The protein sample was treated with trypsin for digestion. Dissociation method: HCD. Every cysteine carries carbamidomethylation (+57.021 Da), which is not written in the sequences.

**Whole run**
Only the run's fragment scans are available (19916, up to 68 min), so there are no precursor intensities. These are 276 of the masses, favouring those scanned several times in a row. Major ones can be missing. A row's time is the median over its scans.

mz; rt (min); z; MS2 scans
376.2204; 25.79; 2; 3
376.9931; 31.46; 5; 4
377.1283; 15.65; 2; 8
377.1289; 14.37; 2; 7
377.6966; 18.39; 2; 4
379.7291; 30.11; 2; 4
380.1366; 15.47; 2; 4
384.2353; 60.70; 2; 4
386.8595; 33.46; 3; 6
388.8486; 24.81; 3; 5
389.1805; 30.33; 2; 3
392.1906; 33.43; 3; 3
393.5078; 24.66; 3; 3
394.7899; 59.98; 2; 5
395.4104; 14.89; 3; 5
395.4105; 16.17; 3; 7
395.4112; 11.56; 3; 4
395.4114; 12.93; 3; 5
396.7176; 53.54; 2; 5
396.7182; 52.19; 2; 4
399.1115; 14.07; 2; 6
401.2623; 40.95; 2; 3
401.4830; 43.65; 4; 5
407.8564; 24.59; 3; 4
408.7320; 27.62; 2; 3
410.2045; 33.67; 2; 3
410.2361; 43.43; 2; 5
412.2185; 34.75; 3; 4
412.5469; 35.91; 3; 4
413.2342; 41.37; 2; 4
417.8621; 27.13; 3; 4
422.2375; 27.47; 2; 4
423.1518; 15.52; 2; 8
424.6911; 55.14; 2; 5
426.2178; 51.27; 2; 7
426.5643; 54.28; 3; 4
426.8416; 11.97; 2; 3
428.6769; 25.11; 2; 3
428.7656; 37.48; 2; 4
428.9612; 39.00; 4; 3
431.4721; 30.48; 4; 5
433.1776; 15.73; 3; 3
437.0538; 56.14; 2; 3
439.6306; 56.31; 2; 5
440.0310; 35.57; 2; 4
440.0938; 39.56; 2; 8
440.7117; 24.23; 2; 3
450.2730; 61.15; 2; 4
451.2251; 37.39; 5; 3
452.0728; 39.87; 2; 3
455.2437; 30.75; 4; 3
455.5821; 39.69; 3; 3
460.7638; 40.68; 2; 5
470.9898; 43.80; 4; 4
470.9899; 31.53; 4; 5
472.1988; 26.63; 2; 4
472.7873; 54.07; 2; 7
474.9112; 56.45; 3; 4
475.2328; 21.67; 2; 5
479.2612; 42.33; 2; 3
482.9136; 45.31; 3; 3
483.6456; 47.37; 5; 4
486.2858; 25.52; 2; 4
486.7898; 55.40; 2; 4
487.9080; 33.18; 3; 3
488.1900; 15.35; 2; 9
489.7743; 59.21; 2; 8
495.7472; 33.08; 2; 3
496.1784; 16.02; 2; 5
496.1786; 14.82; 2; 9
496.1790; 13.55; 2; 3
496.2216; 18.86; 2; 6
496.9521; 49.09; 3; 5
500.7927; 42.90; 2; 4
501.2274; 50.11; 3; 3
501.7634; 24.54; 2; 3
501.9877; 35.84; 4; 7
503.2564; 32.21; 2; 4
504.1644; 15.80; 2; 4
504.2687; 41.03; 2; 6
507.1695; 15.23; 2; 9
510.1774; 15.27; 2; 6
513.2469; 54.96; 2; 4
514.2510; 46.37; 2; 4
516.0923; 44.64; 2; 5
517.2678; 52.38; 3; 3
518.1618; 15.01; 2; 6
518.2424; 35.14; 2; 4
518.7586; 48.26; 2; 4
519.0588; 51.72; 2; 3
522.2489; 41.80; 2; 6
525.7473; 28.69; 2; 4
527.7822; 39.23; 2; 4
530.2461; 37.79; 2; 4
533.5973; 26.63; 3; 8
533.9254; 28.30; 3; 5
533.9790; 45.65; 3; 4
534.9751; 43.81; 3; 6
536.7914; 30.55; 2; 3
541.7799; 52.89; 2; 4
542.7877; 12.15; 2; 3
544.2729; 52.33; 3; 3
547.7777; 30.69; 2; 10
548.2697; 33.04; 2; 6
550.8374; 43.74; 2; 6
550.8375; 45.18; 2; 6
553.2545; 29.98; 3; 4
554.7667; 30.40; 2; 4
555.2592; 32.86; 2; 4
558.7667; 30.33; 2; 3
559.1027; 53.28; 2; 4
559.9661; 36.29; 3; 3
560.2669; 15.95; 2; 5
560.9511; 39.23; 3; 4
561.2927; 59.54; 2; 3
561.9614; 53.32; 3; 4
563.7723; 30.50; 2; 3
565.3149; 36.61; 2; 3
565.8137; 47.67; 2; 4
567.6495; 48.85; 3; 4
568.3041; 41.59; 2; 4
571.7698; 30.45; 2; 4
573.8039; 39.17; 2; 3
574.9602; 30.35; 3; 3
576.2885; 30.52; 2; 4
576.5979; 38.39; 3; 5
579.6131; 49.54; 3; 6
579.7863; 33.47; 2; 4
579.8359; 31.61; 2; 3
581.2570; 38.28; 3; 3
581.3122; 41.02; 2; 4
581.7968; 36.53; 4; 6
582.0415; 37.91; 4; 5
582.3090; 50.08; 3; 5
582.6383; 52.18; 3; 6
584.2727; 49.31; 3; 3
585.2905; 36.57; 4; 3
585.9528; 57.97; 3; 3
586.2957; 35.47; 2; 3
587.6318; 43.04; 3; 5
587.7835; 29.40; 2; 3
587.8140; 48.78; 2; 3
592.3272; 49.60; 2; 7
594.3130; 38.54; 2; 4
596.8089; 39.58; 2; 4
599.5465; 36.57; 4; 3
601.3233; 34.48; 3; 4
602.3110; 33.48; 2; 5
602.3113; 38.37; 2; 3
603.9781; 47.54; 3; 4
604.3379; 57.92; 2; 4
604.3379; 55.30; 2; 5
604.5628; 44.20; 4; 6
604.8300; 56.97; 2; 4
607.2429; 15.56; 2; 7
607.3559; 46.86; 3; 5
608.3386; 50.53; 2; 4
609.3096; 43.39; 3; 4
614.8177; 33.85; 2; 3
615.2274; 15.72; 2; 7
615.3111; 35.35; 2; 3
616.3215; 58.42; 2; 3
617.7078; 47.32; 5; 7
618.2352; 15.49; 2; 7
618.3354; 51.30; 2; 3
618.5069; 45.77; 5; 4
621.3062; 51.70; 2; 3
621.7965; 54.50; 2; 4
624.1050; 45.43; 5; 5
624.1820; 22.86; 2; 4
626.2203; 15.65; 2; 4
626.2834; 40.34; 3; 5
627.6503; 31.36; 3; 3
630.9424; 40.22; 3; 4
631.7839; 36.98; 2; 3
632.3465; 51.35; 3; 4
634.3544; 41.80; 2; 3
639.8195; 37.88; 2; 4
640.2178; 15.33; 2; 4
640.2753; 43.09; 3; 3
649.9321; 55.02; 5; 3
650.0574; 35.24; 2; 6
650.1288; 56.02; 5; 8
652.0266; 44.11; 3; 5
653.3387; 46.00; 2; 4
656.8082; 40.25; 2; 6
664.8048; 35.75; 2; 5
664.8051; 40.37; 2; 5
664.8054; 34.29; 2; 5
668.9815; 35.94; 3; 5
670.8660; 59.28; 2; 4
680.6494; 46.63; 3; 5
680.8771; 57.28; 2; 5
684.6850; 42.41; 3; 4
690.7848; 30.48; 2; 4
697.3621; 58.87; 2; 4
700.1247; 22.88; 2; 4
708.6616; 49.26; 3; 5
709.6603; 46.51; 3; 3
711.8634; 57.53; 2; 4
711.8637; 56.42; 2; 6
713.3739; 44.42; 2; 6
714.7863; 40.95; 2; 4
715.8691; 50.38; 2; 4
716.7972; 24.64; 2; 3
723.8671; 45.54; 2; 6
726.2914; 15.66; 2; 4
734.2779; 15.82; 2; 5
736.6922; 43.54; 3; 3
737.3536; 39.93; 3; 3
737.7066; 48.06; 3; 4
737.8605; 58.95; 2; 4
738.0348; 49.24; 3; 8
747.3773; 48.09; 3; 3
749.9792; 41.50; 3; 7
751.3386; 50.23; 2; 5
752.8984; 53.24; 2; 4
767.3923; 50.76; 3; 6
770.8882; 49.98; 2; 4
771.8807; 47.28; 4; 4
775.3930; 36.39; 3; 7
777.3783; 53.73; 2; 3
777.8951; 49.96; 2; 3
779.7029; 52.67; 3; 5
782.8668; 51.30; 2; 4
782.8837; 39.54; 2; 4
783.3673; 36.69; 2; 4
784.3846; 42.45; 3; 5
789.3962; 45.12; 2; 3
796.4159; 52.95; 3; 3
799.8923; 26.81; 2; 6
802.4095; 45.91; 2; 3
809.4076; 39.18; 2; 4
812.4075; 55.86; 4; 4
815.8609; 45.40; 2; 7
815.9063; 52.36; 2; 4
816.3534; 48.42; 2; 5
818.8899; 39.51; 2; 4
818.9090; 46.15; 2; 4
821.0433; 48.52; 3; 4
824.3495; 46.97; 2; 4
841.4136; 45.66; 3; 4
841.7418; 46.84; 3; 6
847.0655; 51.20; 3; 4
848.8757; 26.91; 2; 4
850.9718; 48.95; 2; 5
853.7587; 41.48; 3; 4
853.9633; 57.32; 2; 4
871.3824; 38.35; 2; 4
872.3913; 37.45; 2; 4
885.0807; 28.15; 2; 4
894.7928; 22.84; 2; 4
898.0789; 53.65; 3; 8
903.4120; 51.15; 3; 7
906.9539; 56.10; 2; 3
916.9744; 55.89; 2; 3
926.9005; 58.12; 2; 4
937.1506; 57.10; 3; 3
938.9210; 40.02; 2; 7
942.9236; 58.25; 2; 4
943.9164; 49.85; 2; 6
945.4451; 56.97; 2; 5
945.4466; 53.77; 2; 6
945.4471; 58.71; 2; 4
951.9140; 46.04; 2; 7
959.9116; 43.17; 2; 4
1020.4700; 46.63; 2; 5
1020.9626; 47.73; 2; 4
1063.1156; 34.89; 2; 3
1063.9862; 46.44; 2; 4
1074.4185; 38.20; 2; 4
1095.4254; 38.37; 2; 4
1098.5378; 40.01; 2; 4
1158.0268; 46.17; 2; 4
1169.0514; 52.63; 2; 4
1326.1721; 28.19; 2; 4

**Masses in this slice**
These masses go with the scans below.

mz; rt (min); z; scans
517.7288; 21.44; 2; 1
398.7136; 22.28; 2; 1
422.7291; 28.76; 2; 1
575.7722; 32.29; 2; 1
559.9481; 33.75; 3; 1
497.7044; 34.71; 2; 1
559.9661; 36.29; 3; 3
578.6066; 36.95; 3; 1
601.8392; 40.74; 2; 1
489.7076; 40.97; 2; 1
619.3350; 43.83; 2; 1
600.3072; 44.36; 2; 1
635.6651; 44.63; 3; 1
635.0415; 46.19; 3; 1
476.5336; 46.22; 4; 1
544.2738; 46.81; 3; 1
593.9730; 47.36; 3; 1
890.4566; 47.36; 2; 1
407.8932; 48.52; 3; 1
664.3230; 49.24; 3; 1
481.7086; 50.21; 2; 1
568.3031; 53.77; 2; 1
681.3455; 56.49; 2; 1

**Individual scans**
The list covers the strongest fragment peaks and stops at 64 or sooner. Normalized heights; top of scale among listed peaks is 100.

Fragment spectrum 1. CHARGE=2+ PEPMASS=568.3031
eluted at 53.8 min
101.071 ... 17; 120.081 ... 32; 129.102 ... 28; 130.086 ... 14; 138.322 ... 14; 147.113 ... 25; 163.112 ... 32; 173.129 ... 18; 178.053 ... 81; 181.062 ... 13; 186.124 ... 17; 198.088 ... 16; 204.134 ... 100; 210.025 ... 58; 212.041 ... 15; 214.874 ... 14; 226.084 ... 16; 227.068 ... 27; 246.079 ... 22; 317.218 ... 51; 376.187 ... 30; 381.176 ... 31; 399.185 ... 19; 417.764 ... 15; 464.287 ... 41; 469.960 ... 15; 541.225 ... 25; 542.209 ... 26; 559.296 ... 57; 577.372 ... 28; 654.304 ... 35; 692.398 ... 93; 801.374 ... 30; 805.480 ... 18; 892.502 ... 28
Marked peaks: a1 (101.071), Imm-F (120.081), y1-H2O (129.102), y1-NH3 (130.086), y1 (147.113), y2-H2O (186.124), y2 (204.134), b2-H2O (226.084), b2-NH3 (227.068), y3 (317.218), int(DLF) (376.187), y4 (464.287), b5-H2O (541.225), b5-NH3 (542.209), p-H2O^2 (559.296), y5 (577.372), b6-H2O (654.304), y6 (692.398), b7-H2O (801.374), y7 (805.480)
Peptide call: QDSIDLFLGK
Reliability: 99%

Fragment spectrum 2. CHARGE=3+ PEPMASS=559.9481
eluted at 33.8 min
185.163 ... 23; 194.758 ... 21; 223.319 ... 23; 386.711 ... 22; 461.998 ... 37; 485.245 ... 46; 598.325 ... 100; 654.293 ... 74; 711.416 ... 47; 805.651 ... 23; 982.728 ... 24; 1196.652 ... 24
Marked peaks: b4 (485.245), b5 (598.325), y5 (654.293), b6 (711.416)
Peptide call: RAEQLLAQNPCYSK
Reliability: 90%

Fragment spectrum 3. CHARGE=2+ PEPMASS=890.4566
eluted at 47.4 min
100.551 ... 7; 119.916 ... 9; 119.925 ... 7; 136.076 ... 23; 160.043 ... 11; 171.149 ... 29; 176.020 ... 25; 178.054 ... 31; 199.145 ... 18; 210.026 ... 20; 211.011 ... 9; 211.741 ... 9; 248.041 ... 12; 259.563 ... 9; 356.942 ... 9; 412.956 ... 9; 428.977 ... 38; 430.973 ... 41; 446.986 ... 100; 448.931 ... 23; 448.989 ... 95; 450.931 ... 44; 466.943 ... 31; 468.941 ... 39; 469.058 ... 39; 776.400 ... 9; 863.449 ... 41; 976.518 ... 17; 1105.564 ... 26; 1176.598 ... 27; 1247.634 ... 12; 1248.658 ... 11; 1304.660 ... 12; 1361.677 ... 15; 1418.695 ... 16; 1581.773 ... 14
Marked peaks: Imm-Y (136.076), a2 (171.149), b2 (199.145), y7 (776.400), y8 (863.449), y9 (976.518), y10 (1105.564), y11 (1176.598), y12 (1247.634), y13 (1304.660), y14 (1361.677), y15 (1418.695), y16 (1581.773)
Peptide call: VVYGGGAAEISCSLAVAR
Reliability: 99%

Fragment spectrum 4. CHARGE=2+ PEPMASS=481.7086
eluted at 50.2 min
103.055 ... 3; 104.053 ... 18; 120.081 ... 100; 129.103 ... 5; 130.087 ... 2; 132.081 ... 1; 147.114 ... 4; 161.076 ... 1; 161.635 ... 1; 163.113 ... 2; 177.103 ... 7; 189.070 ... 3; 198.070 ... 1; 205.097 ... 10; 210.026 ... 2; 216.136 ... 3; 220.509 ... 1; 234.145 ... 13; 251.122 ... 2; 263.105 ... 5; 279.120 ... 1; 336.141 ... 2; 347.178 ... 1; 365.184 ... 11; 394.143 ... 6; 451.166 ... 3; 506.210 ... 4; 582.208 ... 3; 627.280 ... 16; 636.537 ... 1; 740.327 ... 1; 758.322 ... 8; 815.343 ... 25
Marked peaks: Imm-M (104.053), Imm-F (120.081), y1-H2O (129.103), y1-NH3 (130.087), y1 (147.114), int(GM-CO) (161.076), a2 (177.103), int(GM) (189.070), b2 (205.097), y2-H2O (216.136), y2 (234.145), int(FD) (263.105), b3 (336.141), y3-H2O (347.178), y3 (365.184), int(MFD) (394.143), int(GMFD) (451.166), y5 (627.280), y6 (758.322), y7 (815.343)
Peptide call: FGMFDMSK
Reliability: 99%

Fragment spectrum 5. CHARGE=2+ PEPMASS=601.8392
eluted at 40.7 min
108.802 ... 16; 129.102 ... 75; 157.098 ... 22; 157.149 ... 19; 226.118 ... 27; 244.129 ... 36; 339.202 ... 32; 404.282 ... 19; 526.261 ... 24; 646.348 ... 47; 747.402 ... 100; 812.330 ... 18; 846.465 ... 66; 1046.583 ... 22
Marked peaks: a2 (129.102), b2 (157.098), b3-H2O (226.118), b3 (244.129), b4-H2O (339.202), y8 (646.348), y9 (747.402), y10 (846.465), y12 (1046.583)
Peptide call: GVSLVTGGASGLGK
Reliability: 90%

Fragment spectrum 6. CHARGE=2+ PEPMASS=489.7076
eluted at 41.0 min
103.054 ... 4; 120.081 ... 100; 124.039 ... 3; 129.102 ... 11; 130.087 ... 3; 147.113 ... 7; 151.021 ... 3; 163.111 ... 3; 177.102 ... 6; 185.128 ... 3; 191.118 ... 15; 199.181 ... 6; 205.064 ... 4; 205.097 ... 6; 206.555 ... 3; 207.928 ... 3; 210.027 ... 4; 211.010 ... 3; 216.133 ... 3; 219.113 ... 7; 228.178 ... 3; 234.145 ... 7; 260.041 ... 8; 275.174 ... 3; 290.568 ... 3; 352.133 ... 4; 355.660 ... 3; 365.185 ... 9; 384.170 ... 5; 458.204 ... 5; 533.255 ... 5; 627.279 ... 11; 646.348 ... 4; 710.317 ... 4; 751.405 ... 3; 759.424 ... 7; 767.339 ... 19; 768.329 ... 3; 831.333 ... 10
Relative to scan 4, this peptide measures about 16.00 Da heavier. Recurring here: that scan's b2, y1, y2, y3 and y5. Shifted by that mass: scan 4's b3 to 352.133, y7 to 831.333.
Marked peaks: Imm-F (120.081), y1-H2O (129.102), y1-NH3 (130.087), y1 (147.113), a2 (177.102), int(GM(+15.99)) (205.064), b2 (205.097), y2-H2O (216.133), y2 (234.145), b3 (352.133), y3 (365.185), y5 (627.279), y6-CH4SO (710.317), y7-CH4SO (767.339), y7 (831.333)
Peptide call: FGM(+15.99)FDMSK
Reliability: 99%

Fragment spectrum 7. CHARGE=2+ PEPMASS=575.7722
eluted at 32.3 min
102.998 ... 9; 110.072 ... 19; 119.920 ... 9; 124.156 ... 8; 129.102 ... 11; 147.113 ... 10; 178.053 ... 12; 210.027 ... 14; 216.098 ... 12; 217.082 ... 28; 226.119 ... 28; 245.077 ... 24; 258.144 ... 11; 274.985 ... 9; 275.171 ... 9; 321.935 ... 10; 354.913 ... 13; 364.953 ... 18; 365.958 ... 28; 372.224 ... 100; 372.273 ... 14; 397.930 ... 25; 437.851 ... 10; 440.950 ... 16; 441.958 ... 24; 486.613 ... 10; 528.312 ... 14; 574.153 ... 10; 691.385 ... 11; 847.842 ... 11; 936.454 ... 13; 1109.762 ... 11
Marked peaks: y1-H2O (129.102), y1 (147.113), a2 (217.082), b2 (245.077), y2-NH3 (258.144), y2 (275.171), y3 (372.224), y5 (528.312)
Peptide call: DETNYGVPQK
Reliability: 99%

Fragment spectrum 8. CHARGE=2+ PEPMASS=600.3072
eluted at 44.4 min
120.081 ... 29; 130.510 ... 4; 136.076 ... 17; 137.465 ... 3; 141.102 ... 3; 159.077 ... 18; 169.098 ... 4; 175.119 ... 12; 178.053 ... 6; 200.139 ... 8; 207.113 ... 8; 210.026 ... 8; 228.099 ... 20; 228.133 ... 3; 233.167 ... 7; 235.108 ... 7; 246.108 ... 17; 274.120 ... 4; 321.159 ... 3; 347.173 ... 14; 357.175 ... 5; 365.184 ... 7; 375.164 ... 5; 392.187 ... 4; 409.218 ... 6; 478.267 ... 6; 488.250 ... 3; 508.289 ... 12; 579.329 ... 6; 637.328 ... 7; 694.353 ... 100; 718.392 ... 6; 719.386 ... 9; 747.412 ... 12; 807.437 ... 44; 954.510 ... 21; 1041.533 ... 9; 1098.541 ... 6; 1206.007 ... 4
Marked peaks: Imm-F (120.081), Imm-Y (136.076), b2 (159.077), y1 (175.119), int(SF-CO) (207.113), b3-H2O (228.099), int(SF) (235.108), b3 (246.108), y2-NH3 (321.159), int(GEVA) (357.175), b4-H2O (375.164), y3-NH3 (392.187), y3 (409.218), b5-H2O (488.250), y4 (508.289), y5 (637.328), y6 (694.353), y7 (807.437), y8 (954.510), y9 (1041.533)
Peptide call: TGSFIGEVAYR
Reliability: 99%

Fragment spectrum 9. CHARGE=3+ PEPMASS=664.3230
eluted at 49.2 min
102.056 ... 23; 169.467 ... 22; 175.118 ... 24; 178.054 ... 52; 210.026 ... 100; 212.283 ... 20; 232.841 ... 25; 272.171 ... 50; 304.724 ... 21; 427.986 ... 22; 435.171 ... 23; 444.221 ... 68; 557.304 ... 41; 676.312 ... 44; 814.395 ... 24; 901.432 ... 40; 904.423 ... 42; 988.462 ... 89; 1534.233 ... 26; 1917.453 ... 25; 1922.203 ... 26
Marked peaks: Imm-E (102.056), y1 (175.118), y4 (444.221), y5 (557.304), b6 (676.312), y7 (814.395), y8 (901.432), b8 (904.423), y9 (988.462)
Peptide call: QM(+15.99)GFPVVEVSSEQIGPDR
Reliability: 90%

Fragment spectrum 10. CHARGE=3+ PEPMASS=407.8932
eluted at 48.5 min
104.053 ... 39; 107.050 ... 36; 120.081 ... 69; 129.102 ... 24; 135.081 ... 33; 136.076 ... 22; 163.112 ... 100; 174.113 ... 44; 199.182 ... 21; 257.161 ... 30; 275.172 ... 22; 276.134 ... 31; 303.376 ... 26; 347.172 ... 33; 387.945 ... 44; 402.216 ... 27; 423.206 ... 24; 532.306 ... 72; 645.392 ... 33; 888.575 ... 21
Marked peaks: Imm-M (104.053), Imm-F (120.081), y1-H2O (129.102), y2-H2O (257.161), y2 (275.172), b3 (276.134), b4 (347.172), p-NH3^3 (402.216), y5 (532.306), y6 (645.392)
Peptide call: AFGAMVIGSIQK
Reliability: 90%

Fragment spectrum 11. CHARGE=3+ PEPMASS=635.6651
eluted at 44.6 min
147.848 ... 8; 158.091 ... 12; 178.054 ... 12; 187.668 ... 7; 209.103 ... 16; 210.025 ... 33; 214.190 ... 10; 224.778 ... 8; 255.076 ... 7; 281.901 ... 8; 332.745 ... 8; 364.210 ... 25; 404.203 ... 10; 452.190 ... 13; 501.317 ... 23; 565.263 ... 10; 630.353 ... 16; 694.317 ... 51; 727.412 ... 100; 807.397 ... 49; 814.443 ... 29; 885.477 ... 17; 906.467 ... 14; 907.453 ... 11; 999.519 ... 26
Marked peaks: y1-NH3 (158.091), b2 (209.103), y6^2 (364.210), b7^2 (404.203), b4 (452.190), y4 (501.317), b5 (565.263), y5 (630.353), b6 (694.317), y6 (727.412), b7 (807.397), y7 (814.443), y8 (885.477), b8 (906.467), y9 (999.519)
Peptide call: AHNELELVNASPEVNLR
Reliability: 99%

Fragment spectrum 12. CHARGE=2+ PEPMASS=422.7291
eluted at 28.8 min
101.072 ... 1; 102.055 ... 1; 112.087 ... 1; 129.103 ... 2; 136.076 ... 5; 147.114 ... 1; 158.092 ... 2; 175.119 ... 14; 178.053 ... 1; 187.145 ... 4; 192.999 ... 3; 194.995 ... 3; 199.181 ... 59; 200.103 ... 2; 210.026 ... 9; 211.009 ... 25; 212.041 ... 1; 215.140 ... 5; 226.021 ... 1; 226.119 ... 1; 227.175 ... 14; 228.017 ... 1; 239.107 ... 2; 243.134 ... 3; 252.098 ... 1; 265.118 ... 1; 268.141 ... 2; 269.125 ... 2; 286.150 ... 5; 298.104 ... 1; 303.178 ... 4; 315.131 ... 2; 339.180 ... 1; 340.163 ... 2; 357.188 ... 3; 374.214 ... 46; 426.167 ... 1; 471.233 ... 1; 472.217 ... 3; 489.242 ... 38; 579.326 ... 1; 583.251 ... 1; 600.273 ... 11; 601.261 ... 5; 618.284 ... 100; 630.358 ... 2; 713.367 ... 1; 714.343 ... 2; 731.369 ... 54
Marked peaks: Imm-Q (101.072), Imm-E (102.055), Imm-R-NH3 (112.087), y1-NH3 (158.092), y1 (175.119), a2 (199.181), int(AQ) (200.103), int(LE-CO) (215.140), b2 (227.175), int(LE) (243.134), y2-NH3 (286.150), y2 (303.178), int(N(+0.98)AQ) (315.131), y3-NH3 (357.188), y3 (374.214), y4-H2O (471.233), y4-NH3 (472.217), y4 (489.242), y5-H2O (600.273), y5-NH3 (601.261), y5 (618.284), y6-NH3 (714.343), y6 (731.369)
Peptide call: ILEN(+0.98)AQR
Reliability: 99%

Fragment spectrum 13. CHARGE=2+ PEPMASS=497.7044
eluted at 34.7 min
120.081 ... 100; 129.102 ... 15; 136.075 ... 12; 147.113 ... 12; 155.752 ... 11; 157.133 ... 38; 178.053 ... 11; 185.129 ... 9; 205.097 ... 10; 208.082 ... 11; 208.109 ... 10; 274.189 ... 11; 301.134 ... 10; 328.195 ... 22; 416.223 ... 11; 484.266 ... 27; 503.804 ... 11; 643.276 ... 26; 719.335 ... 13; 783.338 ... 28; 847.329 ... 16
Compared with scan 6, the neutral mass is about 15.99 Da heavier. Shared peaks include scan 6's b2 and y1. Shifted by that mass: scan 6's y5 to 643.276, y7 to 847.329.
Marked peaks: Imm-F (120.081), y1-H2O (129.102), y1 (147.113), b2 (205.097), y5 (643.276), y7-CH4SO (783.338), y7 (847.329)
Peptide call: FGM(+15.99)FDM(+15.99)SK
Reliability: 99%

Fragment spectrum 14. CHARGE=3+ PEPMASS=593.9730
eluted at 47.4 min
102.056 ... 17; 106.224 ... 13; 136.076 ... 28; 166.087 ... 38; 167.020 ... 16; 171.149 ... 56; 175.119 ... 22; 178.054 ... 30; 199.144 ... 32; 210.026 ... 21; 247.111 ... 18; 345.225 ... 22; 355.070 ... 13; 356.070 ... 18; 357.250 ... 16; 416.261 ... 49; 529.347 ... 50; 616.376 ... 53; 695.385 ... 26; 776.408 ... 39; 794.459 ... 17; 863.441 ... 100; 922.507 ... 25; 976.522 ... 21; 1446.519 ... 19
Same neutral mass as scan 3, in a different charge state and at about the same time. The peaks in common include scan 3's b2, y7, y8 and y9.
Marked peaks: Imm-E (102.056), Imm-Y (136.076), a2 (171.149), y1 (175.119), b2 (199.144), y3 (345.225), y4 (416.261), y5 (529.347), y6 (616.376), y7 (776.408), y8 (863.441), y9 (976.522)
Peptide call: VVYGGGAAEISCSLAVAR
Reliability: 99%

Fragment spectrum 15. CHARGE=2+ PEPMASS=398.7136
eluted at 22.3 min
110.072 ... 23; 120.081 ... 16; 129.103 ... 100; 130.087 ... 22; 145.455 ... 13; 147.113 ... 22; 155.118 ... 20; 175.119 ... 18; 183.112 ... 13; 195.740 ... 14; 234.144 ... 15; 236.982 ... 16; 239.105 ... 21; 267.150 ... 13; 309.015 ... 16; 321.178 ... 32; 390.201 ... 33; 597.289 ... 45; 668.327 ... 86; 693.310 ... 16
Marked peaks: Imm-F (120.081), y1-H2O (129.103), y1-NH3 (130.087), y1 (147.113), b2-NH3 (183.112), y2 (234.144), y3 (321.178), p-NH3^2 (390.201), y5 (597.289), y6 (668.327)
Peptide call: KAFESSK
Reliability: 99%

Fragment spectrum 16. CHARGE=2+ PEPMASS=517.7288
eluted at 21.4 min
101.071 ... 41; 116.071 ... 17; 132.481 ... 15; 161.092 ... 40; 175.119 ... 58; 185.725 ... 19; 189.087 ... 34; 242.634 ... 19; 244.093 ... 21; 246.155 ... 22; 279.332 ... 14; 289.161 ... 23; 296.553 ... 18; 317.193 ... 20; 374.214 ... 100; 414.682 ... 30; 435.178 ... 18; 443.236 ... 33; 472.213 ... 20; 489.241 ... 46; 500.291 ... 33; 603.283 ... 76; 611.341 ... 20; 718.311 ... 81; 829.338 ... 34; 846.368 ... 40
Marked peaks: Imm-Q (101.071), a2 (161.092), y1 (175.119), b2 (189.087), int(QD) (244.093), y2 (246.155), y3 (317.193), y4 (374.214), y8-H2O^2 (414.682), y5-NH3 (472.213), y5 (489.241), y6 (603.283), y7 (718.311), y8-NH3 (829.338), y8 (846.368)
Peptide call: TSQDNN(+0.98)GAAR
Reliability: 99%

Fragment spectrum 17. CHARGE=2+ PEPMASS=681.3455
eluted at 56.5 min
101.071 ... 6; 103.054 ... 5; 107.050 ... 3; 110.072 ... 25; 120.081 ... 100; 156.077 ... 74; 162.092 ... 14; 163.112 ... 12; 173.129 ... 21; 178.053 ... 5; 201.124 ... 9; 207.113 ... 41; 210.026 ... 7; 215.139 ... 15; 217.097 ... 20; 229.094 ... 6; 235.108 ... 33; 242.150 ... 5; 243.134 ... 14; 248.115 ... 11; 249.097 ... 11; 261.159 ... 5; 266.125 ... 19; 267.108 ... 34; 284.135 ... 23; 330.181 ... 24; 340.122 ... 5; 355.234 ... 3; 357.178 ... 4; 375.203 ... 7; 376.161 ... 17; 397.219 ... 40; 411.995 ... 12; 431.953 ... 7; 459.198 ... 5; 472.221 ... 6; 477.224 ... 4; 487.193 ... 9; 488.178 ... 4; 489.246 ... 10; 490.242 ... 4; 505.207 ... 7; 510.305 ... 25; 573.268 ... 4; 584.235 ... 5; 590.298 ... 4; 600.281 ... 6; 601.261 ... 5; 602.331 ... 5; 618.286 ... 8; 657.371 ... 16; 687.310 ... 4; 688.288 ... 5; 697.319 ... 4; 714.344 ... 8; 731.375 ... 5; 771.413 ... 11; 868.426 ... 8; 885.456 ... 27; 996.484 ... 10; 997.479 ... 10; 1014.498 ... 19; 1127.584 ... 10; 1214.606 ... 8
Marked peaks: Imm-Q (101.071), Imm-H (110.072), Imm-F (120.081), y1 (156.077), int(SL-CO) (173.129), int(SL) (201.124), a2 (207.113), int(LE-CO) (215.139), b2-H2O (217.097), int(NN) (229.094), b2 (235.108), int(LQ) (242.150), int(LE) (243.134), int(FL) (261.159), y2-H2O (266.125), y2-NH3 (267.108), y2 (284.135), b3-H2O (330.181), int(LLQ) (355.234), int(LEN) (357.178), int(NFL) (375.203), int(NNF) (376.161), y3 (397.219), int(NNFL) (489.246), int(ENNF) (505.207), y4 (510.305), b5-H2O (573.268), y5 (657.371), b6-H2O (687.310), b6-NH3 (688.288), y6 (771.413), y7-NH3 (868.426), y7 (885.456), y8-H2O (996.484), y8-NH3 (997.479), y8 (1014.498), y9 (1127.584), y10 (1214.606)
Peptide call: FSLENNFLLQH
Reliability: 99%

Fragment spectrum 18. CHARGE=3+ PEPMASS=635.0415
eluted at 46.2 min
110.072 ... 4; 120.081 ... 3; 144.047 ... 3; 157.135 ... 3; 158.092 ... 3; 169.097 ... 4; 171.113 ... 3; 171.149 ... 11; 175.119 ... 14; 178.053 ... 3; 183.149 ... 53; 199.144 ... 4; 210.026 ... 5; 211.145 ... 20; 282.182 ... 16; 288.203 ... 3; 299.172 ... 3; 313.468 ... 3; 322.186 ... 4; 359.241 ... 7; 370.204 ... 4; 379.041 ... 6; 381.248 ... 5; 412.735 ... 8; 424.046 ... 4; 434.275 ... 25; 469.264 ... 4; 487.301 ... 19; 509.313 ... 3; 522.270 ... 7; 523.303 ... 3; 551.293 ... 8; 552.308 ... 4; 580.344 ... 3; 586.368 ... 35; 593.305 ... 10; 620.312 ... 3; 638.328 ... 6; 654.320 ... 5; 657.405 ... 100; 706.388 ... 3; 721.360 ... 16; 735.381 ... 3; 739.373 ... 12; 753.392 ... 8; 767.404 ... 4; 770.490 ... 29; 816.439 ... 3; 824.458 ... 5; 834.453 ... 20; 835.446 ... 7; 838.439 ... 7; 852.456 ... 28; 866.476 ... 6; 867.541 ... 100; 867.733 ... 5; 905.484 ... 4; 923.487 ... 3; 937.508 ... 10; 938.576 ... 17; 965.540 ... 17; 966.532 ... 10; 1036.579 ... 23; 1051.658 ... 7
Marked peaks: Imm-H (110.072), y1-NH3 (158.092), int(AP) (169.097), int(AV) (171.113), a2 (171.149), y1 (175.119), int(PI-CO) (183.149), b2 (199.144), int(PI) (211.145), int(LAP) (282.182), y2 (288.203), int(AVQ) (299.172), y3 (359.241), int(PIAV) (381.248), y8^2 (434.275), y4 (487.301), b5 (551.293), int(PIAVQA) (580.344), y5 (586.368), b6-H2O (620.312), b6 (638.328), y6 (657.405), b7-H2O (721.360), b7 (739.373), y7 (770.490), a8 (824.458), b8-H2O (834.453), b8 (852.456), y8 (867.541), y9 (938.576), b9 (965.540), b10 (1036.579), y10 (1051.658)
Peptide call: VVSQHSTILAPIAVQAIR
Reliability: 99%

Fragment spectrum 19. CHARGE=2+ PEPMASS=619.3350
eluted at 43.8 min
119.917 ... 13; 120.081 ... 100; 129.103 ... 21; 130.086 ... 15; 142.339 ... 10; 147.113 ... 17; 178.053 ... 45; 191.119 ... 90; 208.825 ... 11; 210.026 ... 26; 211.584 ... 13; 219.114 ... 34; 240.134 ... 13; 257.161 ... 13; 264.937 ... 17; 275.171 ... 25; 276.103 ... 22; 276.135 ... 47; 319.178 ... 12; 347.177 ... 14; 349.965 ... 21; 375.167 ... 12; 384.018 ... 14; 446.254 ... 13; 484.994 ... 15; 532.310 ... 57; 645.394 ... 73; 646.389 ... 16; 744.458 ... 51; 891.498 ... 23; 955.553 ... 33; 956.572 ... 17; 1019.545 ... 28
Compared with scan 10, the neutral mass is about 16.00 Da heavier. Recurring here: that scan's b3, b4, y2, y5 and y6.
Marked peaks: Imm-F (120.081), y1-H2O (129.103), y1-NH3 (130.086), y1 (147.113), a2 (191.119), b2 (219.114), y2-H2O (257.161), y2 (275.171), int(GAM(+15.99)) (276.103), b3 (276.135), a4 (319.178), b4 (347.177), int(GAM(+15.99)V) (375.167), y8^2 (446.254), y5 (532.310), y6 (645.394), y7 (744.458), y8 (891.498), y10-CH4SO (955.553), y10 (1019.545)
Peptide call: AFGAM(+15.99)VIGSIQK
Reliability: 99%

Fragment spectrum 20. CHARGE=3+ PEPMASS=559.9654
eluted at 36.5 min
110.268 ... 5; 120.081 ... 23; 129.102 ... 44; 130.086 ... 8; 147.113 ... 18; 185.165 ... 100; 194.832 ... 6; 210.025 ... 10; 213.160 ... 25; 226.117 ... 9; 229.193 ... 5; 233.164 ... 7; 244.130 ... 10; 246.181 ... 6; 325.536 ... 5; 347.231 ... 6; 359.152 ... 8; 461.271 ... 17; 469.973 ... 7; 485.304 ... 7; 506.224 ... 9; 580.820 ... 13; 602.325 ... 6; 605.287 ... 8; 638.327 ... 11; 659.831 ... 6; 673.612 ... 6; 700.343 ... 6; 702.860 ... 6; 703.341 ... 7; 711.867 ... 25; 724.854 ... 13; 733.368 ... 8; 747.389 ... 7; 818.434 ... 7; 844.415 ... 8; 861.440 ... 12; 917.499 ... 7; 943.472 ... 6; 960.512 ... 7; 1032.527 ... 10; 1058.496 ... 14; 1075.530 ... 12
Marked peaks: Imm-F (120.081), y1-H2O (129.102), y1-NH3 (130.086), y1 (147.113), a2 (185.165), b2 (213.160), int(DK) (244.130), y2 (246.181), y3 (347.231), y4 (461.271), int(FDKD) (506.224), y10^2 (602.325), y11^2 (659.831), y12-NH3^2 (724.854), y12^2 (733.368), y6 (747.389), y7-NH3 (844.415), y7 (861.440), y8-NH3 (943.472), y8 (960.512), y9-NH3 (1058.496), y9 (1075.530)
Peptide call: VLFDKDVNER(+0.98)NTVK
Reliability: 60%
Runners-up: VLFDKDVNERN(+0.98)TVK, 30%
The site of the modification is ambiguous.

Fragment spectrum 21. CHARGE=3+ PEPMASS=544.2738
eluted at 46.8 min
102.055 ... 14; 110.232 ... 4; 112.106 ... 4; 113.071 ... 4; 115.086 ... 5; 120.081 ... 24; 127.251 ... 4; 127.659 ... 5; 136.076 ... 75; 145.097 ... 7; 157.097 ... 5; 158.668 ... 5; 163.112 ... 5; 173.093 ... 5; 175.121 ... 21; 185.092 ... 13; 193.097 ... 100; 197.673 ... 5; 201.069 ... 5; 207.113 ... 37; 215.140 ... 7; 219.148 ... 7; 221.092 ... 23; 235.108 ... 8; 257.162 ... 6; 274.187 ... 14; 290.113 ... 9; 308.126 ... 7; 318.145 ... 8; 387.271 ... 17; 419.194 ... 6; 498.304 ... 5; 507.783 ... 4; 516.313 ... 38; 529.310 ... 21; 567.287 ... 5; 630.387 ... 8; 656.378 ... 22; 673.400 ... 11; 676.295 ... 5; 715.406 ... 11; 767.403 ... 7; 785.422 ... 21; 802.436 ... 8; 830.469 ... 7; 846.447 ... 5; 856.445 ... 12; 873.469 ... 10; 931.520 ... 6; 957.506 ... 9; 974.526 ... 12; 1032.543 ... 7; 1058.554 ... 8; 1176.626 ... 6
Marked peaks: Imm-E (102.055), Imm-F (120.081), Imm-Y (136.076), int(TA-CO) (145.097), int(TA) (173.093), y1 (175.121), a2 (193.097), int(SF-CO) (207.113), b2 (221.092), int(SF) (235.108), y2-NH3 (257.162), y2 (274.187), b3-H2O (290.113), b3 (308.126), y3 (387.271), y4-H2O (498.304), y4 (516.313), y5-NH3 (656.378), y5 (673.400), y6-NH3 (785.422), y6 (802.436), y7-NH3 (856.445), y7 (873.469), y8-NH3 (957.506), y8 (974.526), y9-NH3 (1058.554), y10 (1176.626)
Peptide call: GYSFTTTAER(+0.98)EIVR
Reliability: 90%

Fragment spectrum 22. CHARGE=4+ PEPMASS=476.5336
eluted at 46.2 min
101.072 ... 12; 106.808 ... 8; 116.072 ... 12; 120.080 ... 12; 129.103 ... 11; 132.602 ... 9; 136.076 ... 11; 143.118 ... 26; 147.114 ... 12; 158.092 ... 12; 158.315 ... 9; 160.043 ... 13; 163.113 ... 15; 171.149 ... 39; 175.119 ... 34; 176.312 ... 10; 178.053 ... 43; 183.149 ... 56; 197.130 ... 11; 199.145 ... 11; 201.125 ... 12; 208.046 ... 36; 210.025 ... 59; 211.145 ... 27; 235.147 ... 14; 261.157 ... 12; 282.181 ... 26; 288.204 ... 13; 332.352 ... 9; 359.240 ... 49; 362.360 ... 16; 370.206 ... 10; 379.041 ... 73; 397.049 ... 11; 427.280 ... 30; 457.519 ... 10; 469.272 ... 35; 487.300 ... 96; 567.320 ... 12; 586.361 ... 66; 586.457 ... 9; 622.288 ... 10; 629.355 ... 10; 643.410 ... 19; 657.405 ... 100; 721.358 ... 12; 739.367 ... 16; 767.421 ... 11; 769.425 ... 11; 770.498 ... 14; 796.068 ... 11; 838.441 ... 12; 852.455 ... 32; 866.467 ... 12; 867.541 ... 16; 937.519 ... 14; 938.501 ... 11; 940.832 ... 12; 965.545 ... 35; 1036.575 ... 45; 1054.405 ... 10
Same neutral mass as scan 18, in a different charge state and at about the same time. Shared peaks include scan 18's y1, y2, y3, y4, y5, y6, y7 and y8.
Marked peaks: Imm-Q (101.072), y1-NH3 (158.092), a2 (171.149), y1 (175.119), int(PI-CO) (183.149), b2 (199.145), int(PI) (211.145), int(LAP) (282.181), y2 (288.204), y3 (359.240), int(AVQA) (370.206), y4 (487.300), b11^2 (567.320), y5 (586.361), y6 (657.405), b7-H2O (721.358), b7 (739.367), y7 (770.498), b8 (852.455), y8 (867.541), b9 (965.545), b10 (1036.575)
Peptide call: VVSQHSTILAPIAVQAIR
Reliability: 99%

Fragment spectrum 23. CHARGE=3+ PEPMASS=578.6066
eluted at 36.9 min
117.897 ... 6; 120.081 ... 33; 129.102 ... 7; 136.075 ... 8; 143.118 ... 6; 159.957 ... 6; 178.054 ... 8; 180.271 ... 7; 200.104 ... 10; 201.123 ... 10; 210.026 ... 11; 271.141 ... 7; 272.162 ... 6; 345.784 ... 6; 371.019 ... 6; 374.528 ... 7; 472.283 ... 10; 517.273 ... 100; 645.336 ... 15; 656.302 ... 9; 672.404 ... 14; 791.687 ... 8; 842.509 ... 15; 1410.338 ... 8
Marked peaks: Imm-F (120.081), b2 (201.123), y5 (517.273), y6 (645.336)
Peptide call: VTTEDPANNFQPSTGR
Reliability: 60%

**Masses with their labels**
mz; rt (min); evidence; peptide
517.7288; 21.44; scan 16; TSQDNN(+0.98)GAAR
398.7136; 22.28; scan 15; KAFESSK
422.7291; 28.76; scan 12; ILEN(+0.98)AQR
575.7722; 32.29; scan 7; DETNYGVPQK
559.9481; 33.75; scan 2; RAEQLLAQNPCYSK
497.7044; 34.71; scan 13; FGM(+15.99)FDM(+15.99)SK
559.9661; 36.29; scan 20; VLFDKDVNER(+0.98)NTVK (site uncertain)
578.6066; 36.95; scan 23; VTTEDPANNFQPSTGR (uncertain)
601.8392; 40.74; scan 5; GVSLVTGGASGLGK
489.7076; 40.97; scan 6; FGM(+15.99)FDMSK
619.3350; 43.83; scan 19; AFGAM(+15.99)VIGSIQK
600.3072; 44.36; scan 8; TGSFIGEVAYR
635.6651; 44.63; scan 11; AHNELELVNASPEVNLR
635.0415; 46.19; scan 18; VVSQHSTILAPIAVQAIR
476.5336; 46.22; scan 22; VVSQHSTILAPIAVQAIR
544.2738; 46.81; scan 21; GYSFTTTAER(+0.98)EIVR
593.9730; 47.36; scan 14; VVYGGGAAEISCSLAVAR
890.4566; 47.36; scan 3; VVYGGGAAEISCSLAVAR
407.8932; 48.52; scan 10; AFGAMVIGSIQK
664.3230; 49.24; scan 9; QM(+15.99)GFPVVEVSSEQIGPDR
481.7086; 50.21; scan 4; FGMFDMSK
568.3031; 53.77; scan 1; QDSIDLFLGK
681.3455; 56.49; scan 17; FSLENNFLLQH